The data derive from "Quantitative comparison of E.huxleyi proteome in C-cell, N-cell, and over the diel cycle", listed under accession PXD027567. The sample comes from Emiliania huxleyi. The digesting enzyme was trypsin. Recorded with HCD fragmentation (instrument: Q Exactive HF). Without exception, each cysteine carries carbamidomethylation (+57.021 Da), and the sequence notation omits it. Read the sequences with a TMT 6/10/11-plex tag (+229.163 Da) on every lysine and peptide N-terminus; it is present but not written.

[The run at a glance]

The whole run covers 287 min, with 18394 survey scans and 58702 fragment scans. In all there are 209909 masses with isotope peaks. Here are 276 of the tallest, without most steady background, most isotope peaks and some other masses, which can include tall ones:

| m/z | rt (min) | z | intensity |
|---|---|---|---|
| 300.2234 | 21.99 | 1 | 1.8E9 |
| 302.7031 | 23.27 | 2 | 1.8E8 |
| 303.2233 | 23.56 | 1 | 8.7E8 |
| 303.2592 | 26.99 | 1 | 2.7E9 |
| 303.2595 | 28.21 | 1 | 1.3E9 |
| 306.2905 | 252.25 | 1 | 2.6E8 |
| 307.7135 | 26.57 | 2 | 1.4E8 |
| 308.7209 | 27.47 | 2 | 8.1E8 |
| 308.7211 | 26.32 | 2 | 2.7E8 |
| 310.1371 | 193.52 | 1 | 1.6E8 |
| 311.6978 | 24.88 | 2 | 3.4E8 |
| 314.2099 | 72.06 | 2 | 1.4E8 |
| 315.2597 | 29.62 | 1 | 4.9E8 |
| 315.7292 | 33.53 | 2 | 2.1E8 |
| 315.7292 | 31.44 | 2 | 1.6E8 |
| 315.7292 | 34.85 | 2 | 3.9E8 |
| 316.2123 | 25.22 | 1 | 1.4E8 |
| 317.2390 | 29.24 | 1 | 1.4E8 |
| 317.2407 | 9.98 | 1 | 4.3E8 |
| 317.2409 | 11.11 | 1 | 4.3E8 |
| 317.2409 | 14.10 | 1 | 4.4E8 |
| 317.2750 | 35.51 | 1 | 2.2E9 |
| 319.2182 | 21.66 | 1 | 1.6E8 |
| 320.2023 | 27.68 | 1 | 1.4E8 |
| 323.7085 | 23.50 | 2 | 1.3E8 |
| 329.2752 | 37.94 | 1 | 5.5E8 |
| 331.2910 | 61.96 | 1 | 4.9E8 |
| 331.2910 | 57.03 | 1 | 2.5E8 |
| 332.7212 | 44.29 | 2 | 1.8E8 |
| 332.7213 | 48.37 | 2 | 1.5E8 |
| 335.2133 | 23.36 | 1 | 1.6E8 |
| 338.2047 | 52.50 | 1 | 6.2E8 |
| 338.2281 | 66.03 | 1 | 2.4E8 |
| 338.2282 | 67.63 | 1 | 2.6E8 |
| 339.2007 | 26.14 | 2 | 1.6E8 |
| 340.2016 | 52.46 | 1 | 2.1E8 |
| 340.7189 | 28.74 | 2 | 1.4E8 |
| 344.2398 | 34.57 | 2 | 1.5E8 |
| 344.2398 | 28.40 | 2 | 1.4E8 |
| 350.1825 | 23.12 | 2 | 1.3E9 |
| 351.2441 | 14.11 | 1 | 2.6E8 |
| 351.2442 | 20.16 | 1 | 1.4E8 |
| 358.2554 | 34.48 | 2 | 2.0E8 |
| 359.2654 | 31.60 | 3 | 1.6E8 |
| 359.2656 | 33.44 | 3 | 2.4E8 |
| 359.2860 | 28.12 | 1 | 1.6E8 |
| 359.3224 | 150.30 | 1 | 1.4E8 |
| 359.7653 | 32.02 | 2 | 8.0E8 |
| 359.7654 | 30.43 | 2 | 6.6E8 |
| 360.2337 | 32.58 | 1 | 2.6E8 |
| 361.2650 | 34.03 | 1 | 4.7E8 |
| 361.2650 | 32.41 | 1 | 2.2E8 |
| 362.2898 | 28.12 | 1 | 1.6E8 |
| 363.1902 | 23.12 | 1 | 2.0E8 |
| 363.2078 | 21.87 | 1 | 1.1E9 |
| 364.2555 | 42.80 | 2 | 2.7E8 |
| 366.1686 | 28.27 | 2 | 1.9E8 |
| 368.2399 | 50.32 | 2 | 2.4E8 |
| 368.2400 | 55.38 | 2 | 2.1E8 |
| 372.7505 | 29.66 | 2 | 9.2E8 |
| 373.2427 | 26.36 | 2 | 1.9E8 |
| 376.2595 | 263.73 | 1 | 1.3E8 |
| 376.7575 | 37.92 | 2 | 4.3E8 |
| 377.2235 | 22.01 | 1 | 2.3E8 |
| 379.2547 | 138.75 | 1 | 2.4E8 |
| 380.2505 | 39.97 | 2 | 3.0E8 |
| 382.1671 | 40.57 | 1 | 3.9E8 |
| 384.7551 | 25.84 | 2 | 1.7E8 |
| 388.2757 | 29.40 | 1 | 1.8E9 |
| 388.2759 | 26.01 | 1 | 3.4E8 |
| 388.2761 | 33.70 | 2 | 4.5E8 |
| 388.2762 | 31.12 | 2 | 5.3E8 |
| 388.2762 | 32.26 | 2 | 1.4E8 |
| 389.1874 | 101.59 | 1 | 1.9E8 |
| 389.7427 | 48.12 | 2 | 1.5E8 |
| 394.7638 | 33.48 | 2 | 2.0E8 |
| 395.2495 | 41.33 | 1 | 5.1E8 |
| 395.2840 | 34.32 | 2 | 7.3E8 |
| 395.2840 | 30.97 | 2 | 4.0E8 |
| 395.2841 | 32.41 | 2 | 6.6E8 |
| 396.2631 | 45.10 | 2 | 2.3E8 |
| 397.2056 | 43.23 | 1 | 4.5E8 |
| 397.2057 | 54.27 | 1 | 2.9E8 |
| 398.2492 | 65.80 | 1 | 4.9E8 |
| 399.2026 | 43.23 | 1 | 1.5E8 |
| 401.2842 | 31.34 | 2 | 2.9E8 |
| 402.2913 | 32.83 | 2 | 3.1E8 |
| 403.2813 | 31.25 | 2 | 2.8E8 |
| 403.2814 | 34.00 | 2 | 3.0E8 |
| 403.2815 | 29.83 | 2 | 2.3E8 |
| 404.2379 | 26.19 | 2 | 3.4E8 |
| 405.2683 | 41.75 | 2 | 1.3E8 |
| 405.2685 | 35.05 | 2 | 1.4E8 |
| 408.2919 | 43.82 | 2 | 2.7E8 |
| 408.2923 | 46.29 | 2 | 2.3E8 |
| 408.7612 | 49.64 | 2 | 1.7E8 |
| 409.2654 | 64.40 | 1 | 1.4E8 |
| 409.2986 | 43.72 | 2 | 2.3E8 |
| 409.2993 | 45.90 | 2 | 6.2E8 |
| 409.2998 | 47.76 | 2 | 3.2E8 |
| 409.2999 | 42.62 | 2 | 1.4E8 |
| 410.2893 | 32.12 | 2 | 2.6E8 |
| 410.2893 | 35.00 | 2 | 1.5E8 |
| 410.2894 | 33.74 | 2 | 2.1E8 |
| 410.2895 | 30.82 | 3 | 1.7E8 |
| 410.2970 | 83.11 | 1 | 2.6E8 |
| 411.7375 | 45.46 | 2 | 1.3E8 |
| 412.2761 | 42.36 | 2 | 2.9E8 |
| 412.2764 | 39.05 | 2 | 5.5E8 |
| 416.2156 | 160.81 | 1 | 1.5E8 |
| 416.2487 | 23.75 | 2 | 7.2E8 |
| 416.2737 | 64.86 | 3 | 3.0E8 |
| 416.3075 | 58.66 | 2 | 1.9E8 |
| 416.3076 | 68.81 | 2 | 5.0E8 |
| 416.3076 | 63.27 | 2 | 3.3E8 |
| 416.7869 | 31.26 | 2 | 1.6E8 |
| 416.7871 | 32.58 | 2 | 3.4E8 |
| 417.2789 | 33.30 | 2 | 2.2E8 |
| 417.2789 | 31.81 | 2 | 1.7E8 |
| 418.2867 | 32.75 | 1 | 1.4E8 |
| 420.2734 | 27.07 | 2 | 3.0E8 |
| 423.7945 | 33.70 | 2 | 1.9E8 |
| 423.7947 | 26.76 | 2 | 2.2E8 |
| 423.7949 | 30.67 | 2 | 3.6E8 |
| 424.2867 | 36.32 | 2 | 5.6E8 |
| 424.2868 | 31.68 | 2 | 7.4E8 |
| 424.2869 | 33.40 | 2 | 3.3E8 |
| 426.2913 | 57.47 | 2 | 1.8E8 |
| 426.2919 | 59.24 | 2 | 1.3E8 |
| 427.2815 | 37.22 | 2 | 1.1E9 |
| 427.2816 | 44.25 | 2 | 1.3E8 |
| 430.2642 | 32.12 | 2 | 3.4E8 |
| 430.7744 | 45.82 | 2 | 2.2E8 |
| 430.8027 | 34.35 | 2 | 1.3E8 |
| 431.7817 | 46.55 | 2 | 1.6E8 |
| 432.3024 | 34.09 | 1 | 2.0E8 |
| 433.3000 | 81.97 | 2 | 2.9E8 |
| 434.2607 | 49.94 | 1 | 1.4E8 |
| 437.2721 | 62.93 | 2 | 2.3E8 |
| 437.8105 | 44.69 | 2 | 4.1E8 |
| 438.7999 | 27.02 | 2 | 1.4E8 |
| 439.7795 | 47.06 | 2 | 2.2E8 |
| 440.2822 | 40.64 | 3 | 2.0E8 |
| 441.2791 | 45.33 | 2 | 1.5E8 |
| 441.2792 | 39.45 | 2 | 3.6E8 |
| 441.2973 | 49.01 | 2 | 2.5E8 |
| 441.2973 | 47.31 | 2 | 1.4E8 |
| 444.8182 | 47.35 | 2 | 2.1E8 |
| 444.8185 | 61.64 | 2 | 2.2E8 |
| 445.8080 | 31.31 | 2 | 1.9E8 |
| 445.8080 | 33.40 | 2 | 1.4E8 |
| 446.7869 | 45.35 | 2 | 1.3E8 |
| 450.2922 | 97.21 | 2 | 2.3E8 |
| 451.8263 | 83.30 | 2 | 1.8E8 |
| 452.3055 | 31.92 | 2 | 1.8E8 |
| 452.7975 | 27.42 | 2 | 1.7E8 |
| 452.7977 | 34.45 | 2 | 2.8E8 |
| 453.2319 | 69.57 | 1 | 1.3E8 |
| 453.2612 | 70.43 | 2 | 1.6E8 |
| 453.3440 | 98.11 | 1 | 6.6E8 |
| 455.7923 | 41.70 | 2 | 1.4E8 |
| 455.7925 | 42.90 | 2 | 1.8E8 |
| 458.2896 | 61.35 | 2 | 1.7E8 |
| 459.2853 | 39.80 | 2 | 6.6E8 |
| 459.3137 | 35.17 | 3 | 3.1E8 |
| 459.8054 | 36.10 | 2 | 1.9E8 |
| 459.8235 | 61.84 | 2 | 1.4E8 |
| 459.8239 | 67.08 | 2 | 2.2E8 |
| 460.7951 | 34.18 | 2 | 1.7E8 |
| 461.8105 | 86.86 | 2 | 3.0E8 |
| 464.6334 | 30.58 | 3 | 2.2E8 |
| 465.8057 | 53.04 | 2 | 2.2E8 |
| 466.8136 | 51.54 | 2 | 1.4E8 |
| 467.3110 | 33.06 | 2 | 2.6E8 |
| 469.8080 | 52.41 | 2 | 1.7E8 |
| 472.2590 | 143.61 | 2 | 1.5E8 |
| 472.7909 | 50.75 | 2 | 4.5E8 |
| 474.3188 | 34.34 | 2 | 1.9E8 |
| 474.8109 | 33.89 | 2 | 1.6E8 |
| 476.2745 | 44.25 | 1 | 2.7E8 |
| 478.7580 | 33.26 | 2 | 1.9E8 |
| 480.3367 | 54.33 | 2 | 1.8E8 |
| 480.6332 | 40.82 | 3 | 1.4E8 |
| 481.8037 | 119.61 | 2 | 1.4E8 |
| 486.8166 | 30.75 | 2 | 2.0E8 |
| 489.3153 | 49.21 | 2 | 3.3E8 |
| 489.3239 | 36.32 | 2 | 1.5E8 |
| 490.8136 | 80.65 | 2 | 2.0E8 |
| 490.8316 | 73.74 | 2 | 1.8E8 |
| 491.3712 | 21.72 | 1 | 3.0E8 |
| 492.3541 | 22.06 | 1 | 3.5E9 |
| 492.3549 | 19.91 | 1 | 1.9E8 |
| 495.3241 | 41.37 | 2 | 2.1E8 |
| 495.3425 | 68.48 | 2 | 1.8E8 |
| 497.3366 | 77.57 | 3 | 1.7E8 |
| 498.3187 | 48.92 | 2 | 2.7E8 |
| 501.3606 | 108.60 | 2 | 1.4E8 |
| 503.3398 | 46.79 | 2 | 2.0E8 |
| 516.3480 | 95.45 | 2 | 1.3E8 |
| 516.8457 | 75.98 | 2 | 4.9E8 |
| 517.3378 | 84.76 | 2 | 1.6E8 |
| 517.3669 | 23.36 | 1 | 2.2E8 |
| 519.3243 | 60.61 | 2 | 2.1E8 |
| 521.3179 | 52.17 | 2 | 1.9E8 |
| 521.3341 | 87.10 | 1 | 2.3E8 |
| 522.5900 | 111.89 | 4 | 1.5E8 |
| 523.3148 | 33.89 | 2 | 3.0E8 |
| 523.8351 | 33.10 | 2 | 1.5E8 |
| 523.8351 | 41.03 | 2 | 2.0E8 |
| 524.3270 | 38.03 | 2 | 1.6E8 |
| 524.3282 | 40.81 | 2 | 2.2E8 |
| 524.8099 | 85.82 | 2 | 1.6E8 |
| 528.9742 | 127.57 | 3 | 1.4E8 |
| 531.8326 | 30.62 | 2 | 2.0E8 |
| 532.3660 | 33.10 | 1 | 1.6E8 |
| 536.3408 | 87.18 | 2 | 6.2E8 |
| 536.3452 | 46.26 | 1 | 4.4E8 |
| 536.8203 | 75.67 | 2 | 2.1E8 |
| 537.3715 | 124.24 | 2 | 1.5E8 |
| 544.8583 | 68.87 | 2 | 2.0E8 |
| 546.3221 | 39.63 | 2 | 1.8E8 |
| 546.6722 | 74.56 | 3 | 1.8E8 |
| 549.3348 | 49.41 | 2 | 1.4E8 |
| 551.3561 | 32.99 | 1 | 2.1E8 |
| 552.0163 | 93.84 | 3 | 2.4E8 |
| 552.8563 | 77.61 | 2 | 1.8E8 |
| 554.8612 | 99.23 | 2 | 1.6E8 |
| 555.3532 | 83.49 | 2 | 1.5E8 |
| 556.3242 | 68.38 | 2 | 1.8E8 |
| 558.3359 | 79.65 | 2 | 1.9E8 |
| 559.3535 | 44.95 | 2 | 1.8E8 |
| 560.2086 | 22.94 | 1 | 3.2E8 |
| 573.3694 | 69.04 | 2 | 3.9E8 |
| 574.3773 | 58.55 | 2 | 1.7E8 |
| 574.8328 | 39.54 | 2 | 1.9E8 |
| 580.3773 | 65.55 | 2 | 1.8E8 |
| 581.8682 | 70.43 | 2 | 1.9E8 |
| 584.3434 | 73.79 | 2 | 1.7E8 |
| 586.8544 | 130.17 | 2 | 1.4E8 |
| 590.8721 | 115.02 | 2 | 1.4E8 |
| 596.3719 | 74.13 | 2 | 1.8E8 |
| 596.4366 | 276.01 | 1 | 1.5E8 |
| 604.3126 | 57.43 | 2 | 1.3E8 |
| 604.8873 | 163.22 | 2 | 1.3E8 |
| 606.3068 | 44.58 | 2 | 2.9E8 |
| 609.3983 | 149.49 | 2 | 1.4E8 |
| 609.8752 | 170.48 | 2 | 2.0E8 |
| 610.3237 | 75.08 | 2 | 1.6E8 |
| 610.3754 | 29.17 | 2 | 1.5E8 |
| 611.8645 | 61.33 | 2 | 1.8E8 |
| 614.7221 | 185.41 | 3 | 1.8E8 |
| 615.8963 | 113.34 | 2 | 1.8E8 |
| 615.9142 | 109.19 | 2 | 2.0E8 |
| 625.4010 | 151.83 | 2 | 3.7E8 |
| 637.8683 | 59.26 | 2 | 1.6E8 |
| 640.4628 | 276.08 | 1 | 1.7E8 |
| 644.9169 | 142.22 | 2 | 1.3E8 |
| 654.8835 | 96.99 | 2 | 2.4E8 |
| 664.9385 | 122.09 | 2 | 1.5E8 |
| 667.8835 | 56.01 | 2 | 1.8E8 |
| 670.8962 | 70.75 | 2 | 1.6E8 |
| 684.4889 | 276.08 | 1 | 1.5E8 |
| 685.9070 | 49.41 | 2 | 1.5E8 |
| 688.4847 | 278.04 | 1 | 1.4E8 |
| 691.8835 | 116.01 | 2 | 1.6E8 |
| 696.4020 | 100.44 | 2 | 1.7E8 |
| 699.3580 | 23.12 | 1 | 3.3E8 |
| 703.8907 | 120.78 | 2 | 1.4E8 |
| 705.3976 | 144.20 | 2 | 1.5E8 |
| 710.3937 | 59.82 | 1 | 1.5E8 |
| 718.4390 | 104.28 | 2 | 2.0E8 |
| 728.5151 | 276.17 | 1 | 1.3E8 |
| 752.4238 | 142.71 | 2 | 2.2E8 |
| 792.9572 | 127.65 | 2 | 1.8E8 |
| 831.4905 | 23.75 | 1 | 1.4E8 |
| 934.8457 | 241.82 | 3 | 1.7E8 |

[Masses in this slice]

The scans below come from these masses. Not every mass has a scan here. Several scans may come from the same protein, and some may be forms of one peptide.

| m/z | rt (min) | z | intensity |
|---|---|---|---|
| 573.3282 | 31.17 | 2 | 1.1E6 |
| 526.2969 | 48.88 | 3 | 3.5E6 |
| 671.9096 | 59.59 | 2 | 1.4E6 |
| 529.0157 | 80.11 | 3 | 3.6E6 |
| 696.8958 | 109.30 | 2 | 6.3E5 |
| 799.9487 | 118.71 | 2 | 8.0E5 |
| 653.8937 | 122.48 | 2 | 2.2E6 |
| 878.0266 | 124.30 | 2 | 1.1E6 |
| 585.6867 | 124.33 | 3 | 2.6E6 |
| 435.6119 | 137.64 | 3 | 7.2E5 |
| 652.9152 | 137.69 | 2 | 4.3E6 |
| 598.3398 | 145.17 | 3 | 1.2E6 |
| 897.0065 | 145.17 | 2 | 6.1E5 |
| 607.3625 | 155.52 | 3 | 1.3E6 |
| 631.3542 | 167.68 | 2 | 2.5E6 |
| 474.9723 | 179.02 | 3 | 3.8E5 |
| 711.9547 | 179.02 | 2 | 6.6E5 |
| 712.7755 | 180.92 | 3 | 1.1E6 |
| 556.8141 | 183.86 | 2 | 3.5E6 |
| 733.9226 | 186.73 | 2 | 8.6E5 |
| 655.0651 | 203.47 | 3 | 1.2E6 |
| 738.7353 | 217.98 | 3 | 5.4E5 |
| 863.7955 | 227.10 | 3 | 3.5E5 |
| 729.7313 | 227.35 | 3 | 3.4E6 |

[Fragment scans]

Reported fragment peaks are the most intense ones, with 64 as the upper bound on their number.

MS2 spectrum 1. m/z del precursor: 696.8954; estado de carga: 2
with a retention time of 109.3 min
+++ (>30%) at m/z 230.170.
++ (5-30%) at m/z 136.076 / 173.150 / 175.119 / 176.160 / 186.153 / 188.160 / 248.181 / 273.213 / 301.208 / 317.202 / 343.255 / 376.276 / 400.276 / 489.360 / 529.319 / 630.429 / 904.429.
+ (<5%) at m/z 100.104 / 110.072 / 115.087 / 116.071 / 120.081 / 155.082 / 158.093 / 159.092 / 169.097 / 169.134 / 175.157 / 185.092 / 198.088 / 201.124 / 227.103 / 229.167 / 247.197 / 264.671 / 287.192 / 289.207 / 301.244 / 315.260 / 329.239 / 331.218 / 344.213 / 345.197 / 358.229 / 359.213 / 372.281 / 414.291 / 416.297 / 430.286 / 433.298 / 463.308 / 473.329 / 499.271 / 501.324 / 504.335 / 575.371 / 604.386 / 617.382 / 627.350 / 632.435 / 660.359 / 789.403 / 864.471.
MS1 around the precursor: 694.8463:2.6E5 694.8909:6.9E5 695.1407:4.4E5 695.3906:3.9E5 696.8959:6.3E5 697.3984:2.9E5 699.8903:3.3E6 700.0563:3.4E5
What it could be:
1. AVEMEDIK (prob. 99%)
Source protein: MHD domain-containing protein (EHUX00137_LOCUS16500, A0A7S3S952)
Interpreted peaks:
230.170	tag ion
376.276	y1
301.208	b1
489.360	y2
273.213	a1
904.429	b6
529.319	b3
400.276	b2
372.281	a2
660.359	b4
501.324	a3
604.386	y3
789.403	b5
864.471	y5

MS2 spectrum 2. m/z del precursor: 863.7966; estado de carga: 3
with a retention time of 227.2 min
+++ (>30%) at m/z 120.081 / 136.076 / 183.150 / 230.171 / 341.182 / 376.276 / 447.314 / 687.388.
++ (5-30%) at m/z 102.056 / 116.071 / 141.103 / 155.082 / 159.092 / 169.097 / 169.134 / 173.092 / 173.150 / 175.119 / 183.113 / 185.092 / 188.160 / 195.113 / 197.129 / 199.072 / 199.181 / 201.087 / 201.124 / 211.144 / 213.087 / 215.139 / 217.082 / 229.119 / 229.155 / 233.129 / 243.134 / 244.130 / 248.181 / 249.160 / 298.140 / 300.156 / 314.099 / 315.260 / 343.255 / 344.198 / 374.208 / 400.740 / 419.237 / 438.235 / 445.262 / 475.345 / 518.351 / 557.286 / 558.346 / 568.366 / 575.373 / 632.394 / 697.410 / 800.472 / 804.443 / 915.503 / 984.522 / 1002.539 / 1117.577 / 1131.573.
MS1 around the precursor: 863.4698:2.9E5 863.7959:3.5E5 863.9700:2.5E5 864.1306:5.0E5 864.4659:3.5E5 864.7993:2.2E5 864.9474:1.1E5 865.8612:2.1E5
What it could be:
1. SQLEIDSEVEALLEGDGGAAK (prob. 99%)
Source protein: 5'-nucleotidase (EMIHUDRAFT_448031, R1C7X3)
Interpreted peaks:
376.276	y1
230.171	tag ion
447.314	y2
687.388	b4
632.394	y5
558.346	b3
915.503	b6
800.472	b5
575.373	y4
518.351	y3
804.443	y7
445.262	b2
1131.573	b8
984.522	b7-H2O
102.056	imm E
1002.539	b7
300.156	int(VEA)

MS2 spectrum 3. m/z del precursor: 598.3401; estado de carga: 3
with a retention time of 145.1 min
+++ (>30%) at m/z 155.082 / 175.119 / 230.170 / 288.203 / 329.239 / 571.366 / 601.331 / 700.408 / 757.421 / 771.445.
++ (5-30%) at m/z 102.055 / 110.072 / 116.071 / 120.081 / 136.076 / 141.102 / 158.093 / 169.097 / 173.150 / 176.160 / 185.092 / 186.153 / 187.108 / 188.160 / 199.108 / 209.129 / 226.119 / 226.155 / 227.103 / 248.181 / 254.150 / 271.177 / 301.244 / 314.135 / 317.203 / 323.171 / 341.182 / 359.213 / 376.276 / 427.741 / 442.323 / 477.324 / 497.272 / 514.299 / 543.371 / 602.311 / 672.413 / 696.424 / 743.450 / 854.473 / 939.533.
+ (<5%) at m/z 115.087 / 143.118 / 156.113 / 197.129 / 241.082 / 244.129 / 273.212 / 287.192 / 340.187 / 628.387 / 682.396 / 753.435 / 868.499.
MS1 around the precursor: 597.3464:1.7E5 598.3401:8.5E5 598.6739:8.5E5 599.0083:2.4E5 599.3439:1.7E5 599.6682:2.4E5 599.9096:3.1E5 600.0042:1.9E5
What it could be:
1. VLEEAPAPGVSPELR (prob. 99%)
Source protein: Methylcrotonoyl-CoA carboxylase (EMIHUDRAFT_466668, R1FUG6)
Interpreted peaks:
230.170	tag ion
700.408	b4
155.082	int(PG)
288.203	y2
571.366	b3
771.445	b5
175.119	y1
601.331	y5
329.239	b1
757.421	y7
442.323	b2
854.473	y8
141.102	int(AP-CO)
514.299	y4
169.097	int(AP)
301.244	a1
427.741	y8²⁺
254.150	int(PGV)
672.413	a4
227.103	int(PE)
323.171	int(PAPG)
497.272	y4-NH3
271.177	y2-NH3
314.135	int(SPE)
187.108	int(VS)
158.093	y1-NH3
102.055	imm E
199.108	int(PE-CO)
185.092	int(SP)
341.182	int(PGVS)
543.371	a3
226.119	int(APG)
209.129	y3²⁺
743.450	a5
939.533	b7
753.435	b5-H2O
868.499	b6
244.129	int(GVS)
682.396	b4-H2O
340.187	int(PEL)

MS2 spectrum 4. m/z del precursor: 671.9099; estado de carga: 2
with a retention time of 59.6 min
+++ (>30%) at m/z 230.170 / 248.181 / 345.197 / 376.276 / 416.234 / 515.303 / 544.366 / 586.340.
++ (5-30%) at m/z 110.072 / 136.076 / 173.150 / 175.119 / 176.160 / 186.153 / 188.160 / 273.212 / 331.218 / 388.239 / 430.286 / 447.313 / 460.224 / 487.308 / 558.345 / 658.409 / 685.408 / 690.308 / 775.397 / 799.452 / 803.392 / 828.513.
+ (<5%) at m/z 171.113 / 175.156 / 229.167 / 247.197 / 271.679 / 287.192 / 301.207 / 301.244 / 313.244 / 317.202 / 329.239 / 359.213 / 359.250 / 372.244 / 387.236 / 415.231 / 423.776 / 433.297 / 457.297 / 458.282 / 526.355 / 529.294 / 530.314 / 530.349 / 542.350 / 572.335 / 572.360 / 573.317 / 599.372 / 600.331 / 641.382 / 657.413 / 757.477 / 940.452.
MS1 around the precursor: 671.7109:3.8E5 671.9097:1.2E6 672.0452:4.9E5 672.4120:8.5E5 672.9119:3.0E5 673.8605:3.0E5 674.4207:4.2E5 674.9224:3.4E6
What it could be:
1. DAVAVNPAK (prob. 99%)
Source protein: 5'-nucleotidase (EMIHUDRAFT_448031, R1C7X3)
Interpreted peaks:
230.170	tag ion
416.234	b2
586.340	b4
376.276	y1
345.197	b1
544.366	y3
515.303	b3
388.239	a2
558.345	a4
658.409	y4
685.408	b5
487.308	a3
430.286	y2-NH3
799.452	b6
447.313	y2
828.513	y6
641.382	y4-NH3
757.477	y5
657.413	a5
526.355	y3-H2O
171.113	int(AV)
317.202	a1
359.250	y1-NH3

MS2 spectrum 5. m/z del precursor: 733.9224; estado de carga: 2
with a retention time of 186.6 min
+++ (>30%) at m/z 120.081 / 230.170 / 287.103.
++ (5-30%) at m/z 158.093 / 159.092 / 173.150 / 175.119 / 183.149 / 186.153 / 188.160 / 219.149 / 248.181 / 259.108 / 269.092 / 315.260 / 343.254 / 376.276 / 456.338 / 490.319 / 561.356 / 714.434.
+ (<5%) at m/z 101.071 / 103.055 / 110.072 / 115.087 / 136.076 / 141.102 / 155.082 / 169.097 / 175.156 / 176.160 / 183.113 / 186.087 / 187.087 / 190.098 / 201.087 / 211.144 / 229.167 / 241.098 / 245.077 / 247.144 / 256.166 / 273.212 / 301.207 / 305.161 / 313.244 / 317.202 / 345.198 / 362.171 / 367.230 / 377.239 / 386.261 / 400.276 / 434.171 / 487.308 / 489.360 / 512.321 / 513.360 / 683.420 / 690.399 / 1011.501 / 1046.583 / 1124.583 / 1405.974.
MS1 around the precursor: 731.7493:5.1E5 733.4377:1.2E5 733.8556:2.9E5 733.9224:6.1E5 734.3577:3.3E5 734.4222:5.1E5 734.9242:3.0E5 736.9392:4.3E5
What it could be:
1. LLGSGGFGQVFR (prob. 99%)
Source protein: Protein kinase domain-containing protein (EHUX00137_LOCUS26745, A0A6U8PXA8)
Interpreted peaks:
230.170	tag ion
120.081	imm F
343.254	b1
315.260	a1
175.119	y1
158.093	y1-NH3
714.434	b6
456.338	b2
1011.501	y10
1124.583	y11
305.161	y2-NH3
1046.583	b9
101.071	imm Q
513.360	b3

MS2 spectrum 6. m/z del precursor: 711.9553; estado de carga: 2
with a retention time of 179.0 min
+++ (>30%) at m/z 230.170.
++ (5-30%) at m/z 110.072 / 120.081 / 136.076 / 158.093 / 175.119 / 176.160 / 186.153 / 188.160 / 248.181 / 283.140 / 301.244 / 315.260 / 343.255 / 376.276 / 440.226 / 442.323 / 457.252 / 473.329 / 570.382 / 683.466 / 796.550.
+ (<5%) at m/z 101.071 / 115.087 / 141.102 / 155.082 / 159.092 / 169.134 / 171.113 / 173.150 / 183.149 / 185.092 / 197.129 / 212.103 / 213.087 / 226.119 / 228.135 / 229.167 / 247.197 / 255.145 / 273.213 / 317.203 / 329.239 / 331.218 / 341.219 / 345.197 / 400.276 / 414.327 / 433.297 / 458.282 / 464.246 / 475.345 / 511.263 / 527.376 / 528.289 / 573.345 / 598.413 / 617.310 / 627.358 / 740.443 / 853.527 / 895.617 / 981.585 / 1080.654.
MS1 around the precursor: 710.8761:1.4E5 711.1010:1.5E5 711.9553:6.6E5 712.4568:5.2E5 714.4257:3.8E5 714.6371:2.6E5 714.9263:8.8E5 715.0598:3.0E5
What it could be:
1. LVQLLVAPGQR (prob. 99%)
Source protein: Methylcrotonoyl-CoA carboxylase (EMIHUDRAFT_466668, R1FUG6)
Interpreted peaks:
230.170	tag ion
343.255	b1
315.260	a1
175.119	y1
570.382	b3
442.323	b2
683.466	b4
440.226	y4-NH3
457.252	y4
796.550	b5
283.140	int(PGQ)
158.093	y1-NH3
1080.654	y10
853.527	y8
895.617	b6
528.289	y5
627.358	y6
226.119	int(APG)
414.327	a2
981.585	y9
740.443	y7
341.219	int(VQL)
511.263	y5-NH3
101.071	imm Q

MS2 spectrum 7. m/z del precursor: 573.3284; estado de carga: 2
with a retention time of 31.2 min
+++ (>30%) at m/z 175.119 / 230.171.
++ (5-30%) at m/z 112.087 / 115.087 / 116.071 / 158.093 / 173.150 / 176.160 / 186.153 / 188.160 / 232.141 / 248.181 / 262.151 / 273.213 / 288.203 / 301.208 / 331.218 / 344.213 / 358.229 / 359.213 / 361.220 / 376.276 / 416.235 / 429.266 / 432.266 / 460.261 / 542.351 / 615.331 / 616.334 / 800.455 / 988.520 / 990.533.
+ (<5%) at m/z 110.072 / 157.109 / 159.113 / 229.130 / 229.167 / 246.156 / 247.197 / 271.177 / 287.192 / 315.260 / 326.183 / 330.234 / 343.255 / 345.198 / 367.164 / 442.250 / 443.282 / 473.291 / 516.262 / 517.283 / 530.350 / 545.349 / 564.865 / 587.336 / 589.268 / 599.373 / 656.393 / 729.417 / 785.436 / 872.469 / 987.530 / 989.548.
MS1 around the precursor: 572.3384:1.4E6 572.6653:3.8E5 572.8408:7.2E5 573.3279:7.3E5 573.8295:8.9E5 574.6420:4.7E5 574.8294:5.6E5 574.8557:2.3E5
What it could be:
1. AQIGGESVR (prob. 99%)
Source protein: Methylcrotonoyl-CoA carboxylase (EMIHUDRAFT_466668, R1FUG6)
Interpreted peaks:
230.171	tag ion
175.119	y1
158.093	y1-NH3
429.266	b2
301.208	b1
273.213	a1
361.220	y3
112.087	imm R-NH3
542.351	b3
785.436	b6
599.373	b4
157.109	y1-H2O
656.393	b5
872.469	b7

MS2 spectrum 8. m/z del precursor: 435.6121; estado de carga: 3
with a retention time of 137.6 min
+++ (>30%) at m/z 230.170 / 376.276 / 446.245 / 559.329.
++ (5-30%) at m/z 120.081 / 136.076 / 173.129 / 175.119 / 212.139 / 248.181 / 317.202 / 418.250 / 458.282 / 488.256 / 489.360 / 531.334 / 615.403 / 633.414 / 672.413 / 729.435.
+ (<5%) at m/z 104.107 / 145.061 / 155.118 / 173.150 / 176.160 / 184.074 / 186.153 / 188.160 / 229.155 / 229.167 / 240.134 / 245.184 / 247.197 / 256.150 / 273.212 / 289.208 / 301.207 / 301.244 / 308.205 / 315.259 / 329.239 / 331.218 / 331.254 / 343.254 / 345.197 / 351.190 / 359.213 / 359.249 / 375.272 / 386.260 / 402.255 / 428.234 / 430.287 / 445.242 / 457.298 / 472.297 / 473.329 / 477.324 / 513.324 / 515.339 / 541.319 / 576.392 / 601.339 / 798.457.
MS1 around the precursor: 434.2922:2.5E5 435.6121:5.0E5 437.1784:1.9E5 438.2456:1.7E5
What it could be:
1. SEILGSLK (prob. 99%)
Source protein: MHD domain-containing protein (EHUX00137_LOCUS16500, A0A7S3S952)
Interpreted peaks:
376.276	y1
446.245	b2
230.170	tag ion
559.329	b3
489.360	y2
418.250	a2
317.202	b1
531.334	a3
633.414	y4
615.403	y4-H2O
729.435	b5
672.413	b4
576.392	y3
428.234	b2-H2O
308.205	y4-H2O²⁺
359.249	y1-NH3
289.208	a1
541.319	b3-H2O
798.457	b6-H2O
145.061	int(GS)
245.184	y2²⁺

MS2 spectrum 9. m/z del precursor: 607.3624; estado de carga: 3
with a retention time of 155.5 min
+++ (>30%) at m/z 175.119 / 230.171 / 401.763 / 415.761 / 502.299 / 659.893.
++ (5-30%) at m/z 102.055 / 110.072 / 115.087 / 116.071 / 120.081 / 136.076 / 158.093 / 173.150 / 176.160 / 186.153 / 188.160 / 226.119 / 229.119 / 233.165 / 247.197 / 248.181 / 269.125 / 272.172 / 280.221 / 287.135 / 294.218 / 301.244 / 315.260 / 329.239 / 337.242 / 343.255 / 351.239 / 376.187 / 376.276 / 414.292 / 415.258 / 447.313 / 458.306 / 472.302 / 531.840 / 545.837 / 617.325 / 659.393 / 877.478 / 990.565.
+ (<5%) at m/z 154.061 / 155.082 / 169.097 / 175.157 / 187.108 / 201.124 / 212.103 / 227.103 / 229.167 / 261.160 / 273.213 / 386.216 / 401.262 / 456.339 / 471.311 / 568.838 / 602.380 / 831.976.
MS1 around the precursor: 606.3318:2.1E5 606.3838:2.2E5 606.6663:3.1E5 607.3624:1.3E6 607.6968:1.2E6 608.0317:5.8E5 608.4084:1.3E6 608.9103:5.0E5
What it could be:
1. KNEIFLDVVER (prob. 99%)
Source protein: MHD domain-containing protein (EHUX00137_LOCUS16500, A0A7S3S952)
Interpreted peaks:
230.171	tag ion
175.119	y1
415.761	b3²⁺
659.893	b7²⁺
502.299	y4
472.302	b4²⁺
120.081	imm F
545.837	b5²⁺
158.093	y1-NH3
351.239	b2²⁺
877.478	y7
617.325	y5
102.055	imm E
376.187	int(FLD)
287.135	y2-NH3
294.218	b1²⁺
990.565	y8
233.165	int(IF-CO)
229.119	int(LD)
201.124	int(LD-CO)
602.380	b6²⁺
261.160	int(IF)

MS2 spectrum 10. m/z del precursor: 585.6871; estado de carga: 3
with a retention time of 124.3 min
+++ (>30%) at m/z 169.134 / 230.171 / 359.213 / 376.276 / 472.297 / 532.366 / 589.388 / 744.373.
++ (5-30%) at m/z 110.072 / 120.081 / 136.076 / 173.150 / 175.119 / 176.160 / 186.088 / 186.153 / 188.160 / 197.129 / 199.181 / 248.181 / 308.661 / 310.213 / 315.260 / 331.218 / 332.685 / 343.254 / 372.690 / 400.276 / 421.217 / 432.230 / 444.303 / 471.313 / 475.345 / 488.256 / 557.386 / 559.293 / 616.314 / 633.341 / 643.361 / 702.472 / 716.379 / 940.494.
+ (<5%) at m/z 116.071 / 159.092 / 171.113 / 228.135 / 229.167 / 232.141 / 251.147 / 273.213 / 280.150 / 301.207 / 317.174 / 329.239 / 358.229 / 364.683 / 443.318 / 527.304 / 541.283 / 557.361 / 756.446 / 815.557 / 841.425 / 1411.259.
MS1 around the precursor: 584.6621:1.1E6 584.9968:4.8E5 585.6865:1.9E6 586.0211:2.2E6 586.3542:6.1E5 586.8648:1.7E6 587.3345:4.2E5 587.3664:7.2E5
What it could be:
1. EEAGQPVIIGGVK (prob. 99%)
Source protein: 2-C-methyl-D-erythritol 2,4-cyclodiphosphate synthase (EMIHUDRAFT_122012, R1FW42)
Interpreted peaks:
359.213	b1
230.171	tag ion
744.373	b5
169.134	int(PV-CO)
376.276	y1
589.388	y4
532.366	y3
197.129	int(PV)
331.218	a1
616.314	b4
559.293	b3
488.256	b2
475.345	y2
702.472	y5
716.379	a5
940.494	b7
186.088	int(GQ)
310.213	int(PVI)
815.557	y6
171.113	int(IG)
541.283	b3-H2O
841.425	b6
228.135	int(IGG)

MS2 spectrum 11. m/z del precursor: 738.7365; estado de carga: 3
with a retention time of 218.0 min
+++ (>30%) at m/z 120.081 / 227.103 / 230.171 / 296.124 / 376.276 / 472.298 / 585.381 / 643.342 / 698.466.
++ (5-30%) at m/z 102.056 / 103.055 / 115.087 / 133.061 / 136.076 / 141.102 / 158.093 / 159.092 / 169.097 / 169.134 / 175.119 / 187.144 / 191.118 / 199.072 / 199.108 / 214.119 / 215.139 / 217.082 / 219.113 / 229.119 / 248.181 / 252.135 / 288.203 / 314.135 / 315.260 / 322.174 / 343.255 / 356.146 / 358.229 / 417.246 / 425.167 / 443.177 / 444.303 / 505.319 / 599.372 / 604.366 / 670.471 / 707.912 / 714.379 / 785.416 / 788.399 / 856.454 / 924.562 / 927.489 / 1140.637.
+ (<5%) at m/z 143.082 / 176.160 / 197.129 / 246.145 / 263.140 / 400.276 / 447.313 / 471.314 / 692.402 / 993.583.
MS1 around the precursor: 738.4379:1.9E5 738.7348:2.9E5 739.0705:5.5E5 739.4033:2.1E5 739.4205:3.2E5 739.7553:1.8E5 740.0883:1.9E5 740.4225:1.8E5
What it could be:
1. IELLPESEFAAAAPEELR (prob. 99%)
Source protein: THO complex subunit 5 (EHUX00137_LOCUS9103, A0A7S3RVW3)
Interpreted peaks:
698.466	b4
120.081	imm F
230.171	tag ion
585.381	b3
227.103	int(PE)
643.342	y5
296.124	int(PES-H2O)
472.298	b2
199.108	int(PE-CO)
288.203	y2
175.119	y1
343.255	b1
199.072	int(ES-H2O)
169.097	int(AP)
714.379	y6
924.562	b6
315.260	a1
856.454	y8
102.056	imm E
356.146	int(PEE)
217.082	int(ES)
785.416	y7
314.135	int(PES)
417.246	y3
141.102	int(AP-CO)
115.087	int(AA-CO)
219.113	int(FA)
158.093	y1-NH3
443.177	int(PESE)
670.471	a4
191.118	int(FA-CO)
444.303	a2
927.489	y9
214.119	int(AAA)
1140.637	b8
322.174	y5²⁺
143.082	int(AA)
993.583	b7-H2O

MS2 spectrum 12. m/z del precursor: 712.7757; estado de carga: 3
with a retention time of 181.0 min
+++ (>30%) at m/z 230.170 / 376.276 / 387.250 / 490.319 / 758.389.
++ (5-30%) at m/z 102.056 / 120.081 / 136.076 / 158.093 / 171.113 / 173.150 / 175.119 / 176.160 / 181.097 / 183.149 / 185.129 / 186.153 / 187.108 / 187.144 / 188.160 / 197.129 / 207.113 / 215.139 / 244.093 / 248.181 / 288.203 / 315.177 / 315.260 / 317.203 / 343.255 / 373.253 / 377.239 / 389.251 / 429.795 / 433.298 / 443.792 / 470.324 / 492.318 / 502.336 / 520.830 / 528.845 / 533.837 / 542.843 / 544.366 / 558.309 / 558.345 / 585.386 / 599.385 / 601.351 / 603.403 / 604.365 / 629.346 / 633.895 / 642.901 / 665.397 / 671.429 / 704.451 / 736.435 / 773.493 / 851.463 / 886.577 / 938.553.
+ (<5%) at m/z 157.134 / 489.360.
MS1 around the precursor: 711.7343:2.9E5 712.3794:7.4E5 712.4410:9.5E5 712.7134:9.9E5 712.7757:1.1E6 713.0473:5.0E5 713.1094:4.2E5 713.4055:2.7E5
What it could be:
1. KGELPTLSFTLGGK at M+1 (prob. 99%)
Source protein: Peptidase A1 domain-containing protein (EMIHUDRAFT_362303, R1FDD0)
Interpreted peaks:
230.170	tag ion
387.250	b3²⁺
490.319	y3
376.276	y1
443.792	b4²⁺
542.843	b6²⁺
120.081	imm F
603.403	y4
633.895	b8-H2O²⁺
433.298	y2
187.144	int(TL-CO)
773.493	b3
704.451	y5
642.901	b8²⁺
599.385	b7²⁺
533.837	b6-H2O²⁺
886.577	b4
102.056	imm E
197.129	int(TL-H2O)
215.139	int(TL)
492.318	b5²⁺
938.553	y7
171.113	int(LG)

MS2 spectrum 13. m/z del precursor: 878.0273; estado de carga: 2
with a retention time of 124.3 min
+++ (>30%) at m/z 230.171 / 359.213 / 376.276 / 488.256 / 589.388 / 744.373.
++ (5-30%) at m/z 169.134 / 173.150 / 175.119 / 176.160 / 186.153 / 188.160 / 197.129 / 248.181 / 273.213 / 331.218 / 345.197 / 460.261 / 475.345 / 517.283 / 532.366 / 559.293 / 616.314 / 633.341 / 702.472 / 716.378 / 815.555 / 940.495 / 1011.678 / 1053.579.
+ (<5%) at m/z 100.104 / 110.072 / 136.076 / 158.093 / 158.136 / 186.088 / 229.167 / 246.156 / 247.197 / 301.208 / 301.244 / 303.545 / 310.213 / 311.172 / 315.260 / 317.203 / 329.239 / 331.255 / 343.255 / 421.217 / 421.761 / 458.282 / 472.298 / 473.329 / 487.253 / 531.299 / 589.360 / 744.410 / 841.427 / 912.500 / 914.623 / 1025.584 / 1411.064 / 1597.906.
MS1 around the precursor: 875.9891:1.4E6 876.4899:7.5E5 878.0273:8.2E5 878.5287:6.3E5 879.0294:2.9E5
The same neutral mass as scan 10, at another charge and at about the same time. Recurring here: scan 10's b6, b7, y1, y2, y3, y4, y5 and y6.
What it could be:
1. EEAGQPVIIGGVK (prob. 99%)
Source protein: 2-C-methyl-D-erythritol 2,4-cyclodiphosphate synthase (EMIHUDRAFT_122012, R1FW42)
Interpreted peaks:
230.171	tag ion
376.276	y1
589.388	y4
488.256	b2
744.373	b5
359.213	b1
616.314	b4
1011.678	y8
559.293	b3
702.472	y5
331.218	a1
460.261	a2
716.378	a5
940.495	b7
532.366	y3
197.129	int(PV)
475.345	y2
169.134	int(PV-CO)
815.555	y6
1053.579	b8
310.213	int(PVI)
841.427	b6
912.500	a7
531.299	a3
914.623	y7
1025.584	a8
158.093	int(GQ-CO)
186.088	int(GQ)

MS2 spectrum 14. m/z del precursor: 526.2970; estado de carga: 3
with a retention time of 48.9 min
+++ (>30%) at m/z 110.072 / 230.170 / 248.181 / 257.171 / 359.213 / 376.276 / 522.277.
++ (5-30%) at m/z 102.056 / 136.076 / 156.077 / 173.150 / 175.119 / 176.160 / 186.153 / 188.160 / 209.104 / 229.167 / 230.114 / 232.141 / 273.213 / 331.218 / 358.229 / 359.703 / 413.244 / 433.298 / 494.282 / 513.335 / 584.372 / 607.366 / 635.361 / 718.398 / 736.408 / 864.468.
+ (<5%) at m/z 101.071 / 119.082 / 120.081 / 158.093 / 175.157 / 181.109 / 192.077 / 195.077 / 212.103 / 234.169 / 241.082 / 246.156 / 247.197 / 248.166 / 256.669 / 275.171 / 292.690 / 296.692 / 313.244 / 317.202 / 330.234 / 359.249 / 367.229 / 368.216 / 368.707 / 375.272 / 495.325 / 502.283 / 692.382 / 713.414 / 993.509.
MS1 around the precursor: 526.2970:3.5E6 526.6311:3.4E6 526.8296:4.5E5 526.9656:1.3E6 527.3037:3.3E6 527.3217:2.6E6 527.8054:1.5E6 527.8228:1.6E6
What it could be:
1. EYITQEAHK (prob. 99%)
Source protein: MHD domain-containing protein (EHUX00137_LOCUS16500, A0A7S3S952)
Interpreted peaks:
230.170	tag ion
376.276	y1
522.277	b2
110.072	imm H
257.171	y2²⁺
359.213	b1
635.361	b3
513.335	y2
584.372	y3
494.282	a2
331.218	a1
736.408	b4
136.076	imm Y
607.366	a3
718.398	b4-H2O
230.114	int(TQ)
209.104	int(AH)
102.056	imm E
864.468	b5
101.071	imm Q
993.509	b6
212.103	int(TQ-H2O)
292.690	y3²⁺
495.325	y2-H2O
359.249	y1-NH3
713.414	y4
181.109	int(AH-CO)

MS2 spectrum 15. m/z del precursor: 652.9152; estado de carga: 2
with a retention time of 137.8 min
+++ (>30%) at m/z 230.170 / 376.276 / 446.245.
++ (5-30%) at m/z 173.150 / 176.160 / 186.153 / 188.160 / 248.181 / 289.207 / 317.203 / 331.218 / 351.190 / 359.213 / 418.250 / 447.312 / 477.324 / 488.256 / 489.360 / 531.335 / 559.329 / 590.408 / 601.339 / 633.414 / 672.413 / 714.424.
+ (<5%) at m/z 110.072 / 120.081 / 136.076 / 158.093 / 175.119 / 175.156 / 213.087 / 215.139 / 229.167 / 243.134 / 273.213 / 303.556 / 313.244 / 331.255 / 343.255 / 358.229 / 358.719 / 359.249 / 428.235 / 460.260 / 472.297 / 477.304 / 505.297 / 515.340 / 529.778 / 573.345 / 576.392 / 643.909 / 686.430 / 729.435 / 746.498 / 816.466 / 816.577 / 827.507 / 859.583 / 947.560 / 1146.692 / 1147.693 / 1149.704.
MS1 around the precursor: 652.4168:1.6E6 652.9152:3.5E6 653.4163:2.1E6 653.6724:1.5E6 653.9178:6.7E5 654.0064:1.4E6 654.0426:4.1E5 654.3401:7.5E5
Same neutral mass as scan 8, at another charge and at about the same time. The peaks in common include scan 8's b2, b3, b4, b5, y1, y2, y3 and y4.
What it could be:
1. SEILGSLK (prob. 99%)
Source protein: MHD domain-containing protein (EHUX00137_LOCUS16500, A0A7S3S952)
Interpreted peaks:
230.170	tag ion
376.276	y1
446.245	b2
559.329	b3
633.414	y4
418.250	a2
317.203	b1
672.413	b4
531.335	a3
489.360	y2
289.207	a1
746.498	y5
576.392	y3
859.583	y6
816.466	b6
428.235	b2-H2O
729.435	b5
643.909	p-H2O²⁺
359.249	y1-NH3

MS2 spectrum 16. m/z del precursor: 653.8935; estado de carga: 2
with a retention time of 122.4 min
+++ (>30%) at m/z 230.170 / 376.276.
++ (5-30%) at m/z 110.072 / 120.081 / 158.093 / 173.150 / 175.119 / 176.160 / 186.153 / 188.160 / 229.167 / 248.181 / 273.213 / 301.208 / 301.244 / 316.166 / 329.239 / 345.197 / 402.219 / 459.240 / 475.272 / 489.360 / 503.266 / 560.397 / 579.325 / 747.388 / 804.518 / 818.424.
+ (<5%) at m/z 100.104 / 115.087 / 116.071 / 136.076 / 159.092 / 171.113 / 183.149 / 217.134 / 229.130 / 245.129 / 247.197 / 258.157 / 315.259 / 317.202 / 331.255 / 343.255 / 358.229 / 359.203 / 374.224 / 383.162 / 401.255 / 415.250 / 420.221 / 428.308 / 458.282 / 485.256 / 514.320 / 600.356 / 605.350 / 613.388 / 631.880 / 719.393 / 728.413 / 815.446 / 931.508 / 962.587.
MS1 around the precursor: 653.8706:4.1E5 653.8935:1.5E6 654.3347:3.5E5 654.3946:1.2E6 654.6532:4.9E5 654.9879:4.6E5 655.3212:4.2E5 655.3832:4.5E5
What it could be:
1. DGTPFAIK (prob. 99%)
Source protein: Peptidase A1 domain-containing protein (EMIHUDRAFT_362303, R1FDD0)
Interpreted peaks:
230.170	tag ion
376.276	y1
345.197	b1
475.272	a3
503.266	b3
402.219	b2
804.518	y5
120.081	imm F
489.360	y2
560.397	y3
316.166	int(PFA)
747.388	b5
818.424	b6
962.587	y7
719.393	a5
317.202	a1
374.224	a2
485.256	b3-H2O
931.508	b7
Apparently also in the isolation window: ANVVDSFVAR (2+), giving y1 175.119, b2 415.250, b3 514.320, y5 579.325, b4 613.388, b5 728.413, b6 815.446

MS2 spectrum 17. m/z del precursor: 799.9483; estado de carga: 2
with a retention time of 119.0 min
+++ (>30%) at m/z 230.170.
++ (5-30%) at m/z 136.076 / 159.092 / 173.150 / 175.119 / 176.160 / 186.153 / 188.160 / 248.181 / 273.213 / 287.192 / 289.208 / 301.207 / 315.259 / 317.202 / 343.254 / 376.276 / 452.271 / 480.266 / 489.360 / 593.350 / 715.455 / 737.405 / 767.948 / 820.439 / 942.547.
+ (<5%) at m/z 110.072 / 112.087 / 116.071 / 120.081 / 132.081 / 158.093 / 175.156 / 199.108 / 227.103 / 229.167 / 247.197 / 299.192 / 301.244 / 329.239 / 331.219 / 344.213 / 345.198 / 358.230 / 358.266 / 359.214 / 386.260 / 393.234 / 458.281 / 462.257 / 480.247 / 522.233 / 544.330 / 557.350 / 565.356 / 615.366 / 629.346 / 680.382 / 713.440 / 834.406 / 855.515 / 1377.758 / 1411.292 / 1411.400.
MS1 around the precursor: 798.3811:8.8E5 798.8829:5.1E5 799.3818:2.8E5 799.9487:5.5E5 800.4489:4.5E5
What it could be:
1. SYLSGM[+15.9949]PELK (prob. 99%)
Source protein: MHD domain-containing protein (EHUX00137_LOCUS16500, A0A7S3S952)
Interpreted peaks:
230.170	tag ion
376.276	y1
317.202	b1
480.266	b2
489.360	y2
452.271	a2
767.948	p-CH4SO²⁺
715.455	y4
593.350	b3
737.405	b5
942.547	y7-CH4SO
289.208	a1
820.439	b6-CH4SO
136.076	imm Y
565.356	a3
855.515	y6-CH4SO
680.382	b4
358.266	y1-H2O
462.257	b2-H2O

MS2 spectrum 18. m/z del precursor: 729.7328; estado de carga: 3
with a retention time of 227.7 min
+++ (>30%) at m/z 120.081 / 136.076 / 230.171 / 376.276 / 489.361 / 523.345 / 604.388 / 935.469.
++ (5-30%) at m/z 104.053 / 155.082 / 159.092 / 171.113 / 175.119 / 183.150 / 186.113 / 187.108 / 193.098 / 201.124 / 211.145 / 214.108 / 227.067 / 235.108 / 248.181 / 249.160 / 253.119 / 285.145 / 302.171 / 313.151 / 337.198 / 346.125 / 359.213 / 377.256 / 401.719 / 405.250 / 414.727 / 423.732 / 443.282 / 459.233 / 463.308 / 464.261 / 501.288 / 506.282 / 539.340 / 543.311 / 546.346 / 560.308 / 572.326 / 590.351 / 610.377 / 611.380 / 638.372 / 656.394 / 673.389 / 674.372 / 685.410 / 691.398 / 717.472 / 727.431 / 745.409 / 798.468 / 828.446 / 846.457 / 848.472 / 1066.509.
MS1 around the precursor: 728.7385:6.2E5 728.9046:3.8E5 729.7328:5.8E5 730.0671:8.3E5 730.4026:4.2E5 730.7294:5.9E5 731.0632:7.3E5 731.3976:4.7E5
What it could be:
1. QGQLAAPLFSFWM[+15.9949]SK at M+2 (prob. 40%)
2. something else (prob. 60%)
Source protein: Peptidase A1 domain-containing protein (EMIHUDRAFT_362303, R1FDD0), if the peptide is right
Interpreted peaks:
376.276	y1
230.171	tag ion
120.081	imm F
463.308	y2
159.092	imm W
798.468	b6
727.431	b5
543.311	b3
546.346	y3-CH4SO
104.053	imm M
656.394	b4

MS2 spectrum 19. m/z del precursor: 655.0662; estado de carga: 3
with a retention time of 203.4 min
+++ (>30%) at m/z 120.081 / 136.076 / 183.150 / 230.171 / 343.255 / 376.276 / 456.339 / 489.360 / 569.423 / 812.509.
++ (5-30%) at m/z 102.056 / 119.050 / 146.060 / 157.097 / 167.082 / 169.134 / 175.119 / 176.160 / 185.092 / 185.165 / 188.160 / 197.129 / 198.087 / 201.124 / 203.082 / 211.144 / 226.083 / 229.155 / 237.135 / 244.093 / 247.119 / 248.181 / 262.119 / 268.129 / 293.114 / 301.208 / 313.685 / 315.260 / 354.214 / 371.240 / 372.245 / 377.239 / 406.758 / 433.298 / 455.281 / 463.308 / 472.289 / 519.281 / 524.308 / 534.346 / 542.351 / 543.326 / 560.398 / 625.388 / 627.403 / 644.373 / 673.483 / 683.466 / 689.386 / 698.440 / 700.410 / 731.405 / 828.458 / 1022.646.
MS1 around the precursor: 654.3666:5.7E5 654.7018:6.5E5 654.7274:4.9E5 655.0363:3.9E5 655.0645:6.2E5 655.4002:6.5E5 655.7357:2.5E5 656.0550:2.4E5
What it could be:
1. LILNEPLLPSTATPVR (prob. 99%)
Source protein: RanBD1 domain-containing protein (EHUX00137_LOCUS7951, A0A7S3RV38)
Interpreted peaks:
230.171	tag ion
456.339	b2
812.509	b5
343.255	b1
569.423	b3
828.458	y8
175.119	y1
683.466	b4
644.373	y6
354.214	y3-NH3
102.056	imm E
315.260	a1
371.240	y3
731.405	y7
472.289	y4
543.326	y5
313.685	y6-H2O²⁺
1022.646	b7

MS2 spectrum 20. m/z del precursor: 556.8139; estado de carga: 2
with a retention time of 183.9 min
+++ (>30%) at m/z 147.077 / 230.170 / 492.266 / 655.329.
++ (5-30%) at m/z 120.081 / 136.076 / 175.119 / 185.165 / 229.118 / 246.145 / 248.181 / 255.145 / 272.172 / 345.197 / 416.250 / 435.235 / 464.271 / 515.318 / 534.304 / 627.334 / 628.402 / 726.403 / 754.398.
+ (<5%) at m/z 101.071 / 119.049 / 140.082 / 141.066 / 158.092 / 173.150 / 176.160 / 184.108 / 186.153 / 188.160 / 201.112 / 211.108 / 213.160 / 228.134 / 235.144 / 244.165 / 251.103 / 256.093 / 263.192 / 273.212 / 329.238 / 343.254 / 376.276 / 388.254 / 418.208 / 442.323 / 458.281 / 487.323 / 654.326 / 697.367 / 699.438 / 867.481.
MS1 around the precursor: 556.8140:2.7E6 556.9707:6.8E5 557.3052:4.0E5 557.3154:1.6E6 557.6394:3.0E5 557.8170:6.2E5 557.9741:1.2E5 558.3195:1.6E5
What it could be: unknown

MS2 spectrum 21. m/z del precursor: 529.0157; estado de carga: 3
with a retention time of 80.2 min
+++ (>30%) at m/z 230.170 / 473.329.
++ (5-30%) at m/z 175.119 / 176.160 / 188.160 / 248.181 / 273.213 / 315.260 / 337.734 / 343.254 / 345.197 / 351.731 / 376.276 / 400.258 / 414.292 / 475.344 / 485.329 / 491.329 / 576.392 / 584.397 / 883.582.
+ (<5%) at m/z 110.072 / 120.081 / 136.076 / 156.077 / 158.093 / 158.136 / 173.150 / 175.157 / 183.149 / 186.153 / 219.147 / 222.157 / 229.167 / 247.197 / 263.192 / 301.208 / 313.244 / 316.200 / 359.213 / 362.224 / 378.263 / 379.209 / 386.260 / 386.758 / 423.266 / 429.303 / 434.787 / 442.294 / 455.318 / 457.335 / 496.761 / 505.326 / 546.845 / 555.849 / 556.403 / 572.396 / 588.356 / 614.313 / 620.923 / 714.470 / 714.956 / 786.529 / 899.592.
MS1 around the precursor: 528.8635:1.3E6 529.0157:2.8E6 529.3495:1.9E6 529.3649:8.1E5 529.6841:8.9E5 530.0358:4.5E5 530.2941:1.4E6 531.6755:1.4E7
What it could be:
1. DKPPITVK (prob. 99%)
Source protein: MHD domain-containing protein (EHUX00137_LOCUS16500, A0A7S3S952)
Interpreted peaks:
230.170	tag ion
376.276	y1
345.197	b1
576.392	y3
400.258	b3²⁺
883.582	y6
475.344	y2
351.731	b2²⁺
620.923	y7²⁺
786.529	y5
505.326	b5²⁺
442.294	y6²⁺
555.849	b6²⁺
546.845	b6-H2O²⁺
457.335	y2-H2O

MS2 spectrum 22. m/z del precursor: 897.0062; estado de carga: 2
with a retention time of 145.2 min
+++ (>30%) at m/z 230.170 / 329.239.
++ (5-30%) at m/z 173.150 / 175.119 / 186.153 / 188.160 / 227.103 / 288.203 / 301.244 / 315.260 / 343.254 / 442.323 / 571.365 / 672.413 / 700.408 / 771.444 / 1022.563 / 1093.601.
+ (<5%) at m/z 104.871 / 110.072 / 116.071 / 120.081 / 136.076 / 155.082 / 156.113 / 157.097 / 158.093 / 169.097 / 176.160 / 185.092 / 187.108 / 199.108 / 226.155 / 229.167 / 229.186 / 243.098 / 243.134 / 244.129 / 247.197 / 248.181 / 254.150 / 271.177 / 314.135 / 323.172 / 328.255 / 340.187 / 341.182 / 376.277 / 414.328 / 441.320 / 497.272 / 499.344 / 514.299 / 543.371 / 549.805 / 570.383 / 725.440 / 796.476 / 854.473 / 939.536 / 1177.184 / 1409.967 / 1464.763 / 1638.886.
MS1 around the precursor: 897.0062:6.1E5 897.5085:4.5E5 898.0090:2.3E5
Same neutral mass as scan 3, at another charge and at about the same time. The peaks in common include that scan's b3, b4, b5, b7, y1, y2, y4 and y8.
What it could be:
1. VLEEAPAPGVSPELR (prob. 99%)
Source protein: Methylcrotonoyl-CoA carboxylase (EMIHUDRAFT_466668, R1FUG6)
Interpreted peaks:
230.170	tag ion
329.239	b1
301.244	a1
442.323	b2
571.365	b3
700.408	b4
288.203	y2
175.119	y1
1022.563	y10
771.444	b5
1093.601	b9
227.103	int(PE)
672.413	a4
155.082	int(PG)
543.371	a3
939.536	b7
314.135	int(SPE)
854.473	y8
414.328	a2
158.093	y1-NH3
340.187	int(PEL)
514.299	y4
199.108	int(PE-CO)
271.177	y2-NH3
185.092	int(SP)
323.172	int(PAPG)
497.272	y4-NH3
169.097	int(AP)
254.150	int(PGV)
341.182	int(PGVS)
1464.763	y14
244.129	int(GVS)
157.097	int(GV)
243.134	int(LE)
187.108	int(VS)

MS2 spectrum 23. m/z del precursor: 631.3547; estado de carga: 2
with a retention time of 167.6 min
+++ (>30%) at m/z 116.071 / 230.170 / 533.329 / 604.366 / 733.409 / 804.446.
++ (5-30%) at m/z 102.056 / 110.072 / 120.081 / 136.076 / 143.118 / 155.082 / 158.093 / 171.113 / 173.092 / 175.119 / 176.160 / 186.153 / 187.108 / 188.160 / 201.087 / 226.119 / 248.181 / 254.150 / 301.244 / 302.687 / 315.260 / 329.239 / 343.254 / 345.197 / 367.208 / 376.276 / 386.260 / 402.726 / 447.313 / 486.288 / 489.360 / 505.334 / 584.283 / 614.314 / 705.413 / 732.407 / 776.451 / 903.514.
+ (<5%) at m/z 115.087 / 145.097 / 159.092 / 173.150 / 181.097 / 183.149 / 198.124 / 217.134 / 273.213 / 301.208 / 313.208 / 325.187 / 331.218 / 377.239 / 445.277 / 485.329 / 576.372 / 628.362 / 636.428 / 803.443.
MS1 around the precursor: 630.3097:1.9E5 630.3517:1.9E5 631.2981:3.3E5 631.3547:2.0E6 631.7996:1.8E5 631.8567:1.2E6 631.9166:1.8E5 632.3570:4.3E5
What it could be:
1. VGFAEAVATAP (prob. 99%)
Source protein: Peptidase A1 domain-containing protein (EMIHUDRAFT_362303, R1FDD0)
Interpreted peaks:
733.409	b5
804.446	b6
230.170	tag ion
116.071	y1
604.366	b4
533.329	b3
120.081	imm F
155.082	int(AT-H2O)
187.108	y2
143.118	int(AV-CO)
201.087	int(AE)
102.056	imm E
329.239	b1
903.514	b7
386.260	b2
173.092	int(AT)
705.413	a5
171.113	int(AV)
776.451	a6
505.334	a3
301.244	a1
145.097	int(AT-CO)
576.372	a4

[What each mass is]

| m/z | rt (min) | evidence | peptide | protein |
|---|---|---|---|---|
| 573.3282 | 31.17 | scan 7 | AQIGGESVR | Methylcrotonoyl-CoA carboxylase (R1FUG6) |
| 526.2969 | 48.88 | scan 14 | EYITQEAHK | MHD domain-containing protein (A0A7S3S952) |
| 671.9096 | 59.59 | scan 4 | DAVAVNPAK | 5'-nucleotidase (R1C7X3) |
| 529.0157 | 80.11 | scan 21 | DKPPITVK | MHD domain-containing protein (A0A7S3S952) |
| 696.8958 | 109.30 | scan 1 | AVEMEDIK | MHD domain-containing protein (A0A7S3S952) |
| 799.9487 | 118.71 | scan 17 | SYLSGM[+15.9949]PELK | MHD domain-containing protein (A0A7S3S952) |
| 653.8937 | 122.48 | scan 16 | DGTPFAIK | Peptidase A1 domain-containing protein (R1FDD0) |
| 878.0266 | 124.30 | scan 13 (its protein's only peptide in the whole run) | EEAGQPVIIGGVK | 2-C-methyl-D-erythritol 2,4-cyclodiphosphate synthase (R1FW42) (rests on one peptide) |
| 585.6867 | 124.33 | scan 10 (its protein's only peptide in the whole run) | EEAGQPVIIGGVK | 2-C-methyl-D-erythritol 2,4-cyclodiphosphate synthase (R1FW42) (rests on one peptide) |
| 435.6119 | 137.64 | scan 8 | SEILGSLK | MHD domain-containing protein (A0A7S3S952) |
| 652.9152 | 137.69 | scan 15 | SEILGSLK | MHD domain-containing protein (A0A7S3S952) |
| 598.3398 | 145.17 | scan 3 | VLEEAPAPGVSPELR | Methylcrotonoyl-CoA carboxylase (R1FUG6) |
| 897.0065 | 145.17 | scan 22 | VLEEAPAPGVSPELR | Methylcrotonoyl-CoA carboxylase (R1FUG6) |
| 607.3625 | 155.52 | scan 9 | KNEIFLDVVER | MHD domain-containing protein (A0A7S3S952) |
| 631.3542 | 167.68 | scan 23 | VGFAEAVATAP | Peptidase A1 domain-containing protein (R1FDD0) |
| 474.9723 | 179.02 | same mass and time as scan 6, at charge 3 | LVQLLVAPGQR | Methylcrotonoyl-CoA carboxylase (R1FUG6) |
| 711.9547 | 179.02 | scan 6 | LVQLLVAPGQR | Methylcrotonoyl-CoA carboxylase (R1FUG6) |
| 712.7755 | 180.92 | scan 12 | KGELPTLSFTLGGK at M+1 | Peptidase A1 domain-containing protein (R1FDD0) |
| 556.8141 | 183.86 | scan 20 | not assigned | - |
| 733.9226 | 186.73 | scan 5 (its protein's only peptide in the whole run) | LLGSGGFGQVFR | Protein kinase domain-containing protein (A0A6U8PXA8) (rests on one peptide) |
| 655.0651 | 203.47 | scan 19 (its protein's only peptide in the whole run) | LILNEPLLPSTATPVR | RanBD1 domain-containing protein (A0A7S3RV38) (rests on one peptide) |
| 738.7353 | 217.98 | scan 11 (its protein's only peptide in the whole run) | IELLPESEFAAAAPEELR | THO complex subunit 5 (A0A7S3RVW3) (rests on one peptide) |
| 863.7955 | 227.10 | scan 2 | SQLEIDSEVEALLEGDGGAAK | 5'-nucleotidase (R1C7X3) |
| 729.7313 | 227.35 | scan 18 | QGQLAAPLFSFWM[+15.9949]SK at M+2 (only a guess) | Peptidase A1 domain-containing protein (R1FDD0), if the peptide is right |

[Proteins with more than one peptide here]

- Scans 1, 8, 9, 14, 15, 17 and 21: 6 peptides of MHD domain-containing protein (EHUX00137_LOCUS16500, A0A7S3S952). These scans cover residues 214-222, 247-257, 271-278, 281-290, 316-323 and 459-466 of its 510 residues.
- Scans 2 and 4: 2 peptides of 5'-nucleotidase (EMIHUDRAFT_448031, R1C7X3). These scans cover residues 194-202 and 411-431 of its 544 residues.
- Scans 3, 6, 7 and 22: 3 peptides of Methylcrotonoyl-CoA carboxylase (EMIHUDRAFT_466668, R1FUG6). These scans cover residues 232-246, 501-509 and 575-585 of its 638 residues.
- Scans 12, 16 and 23: 3 peptides of Peptidase A1 domain-containing protein (EMIHUDRAFT_362303, R1FDD0). These scans cover residues 228-235, 416-429 and 488-498 of its 498 residues. Scan 18 may belong here too.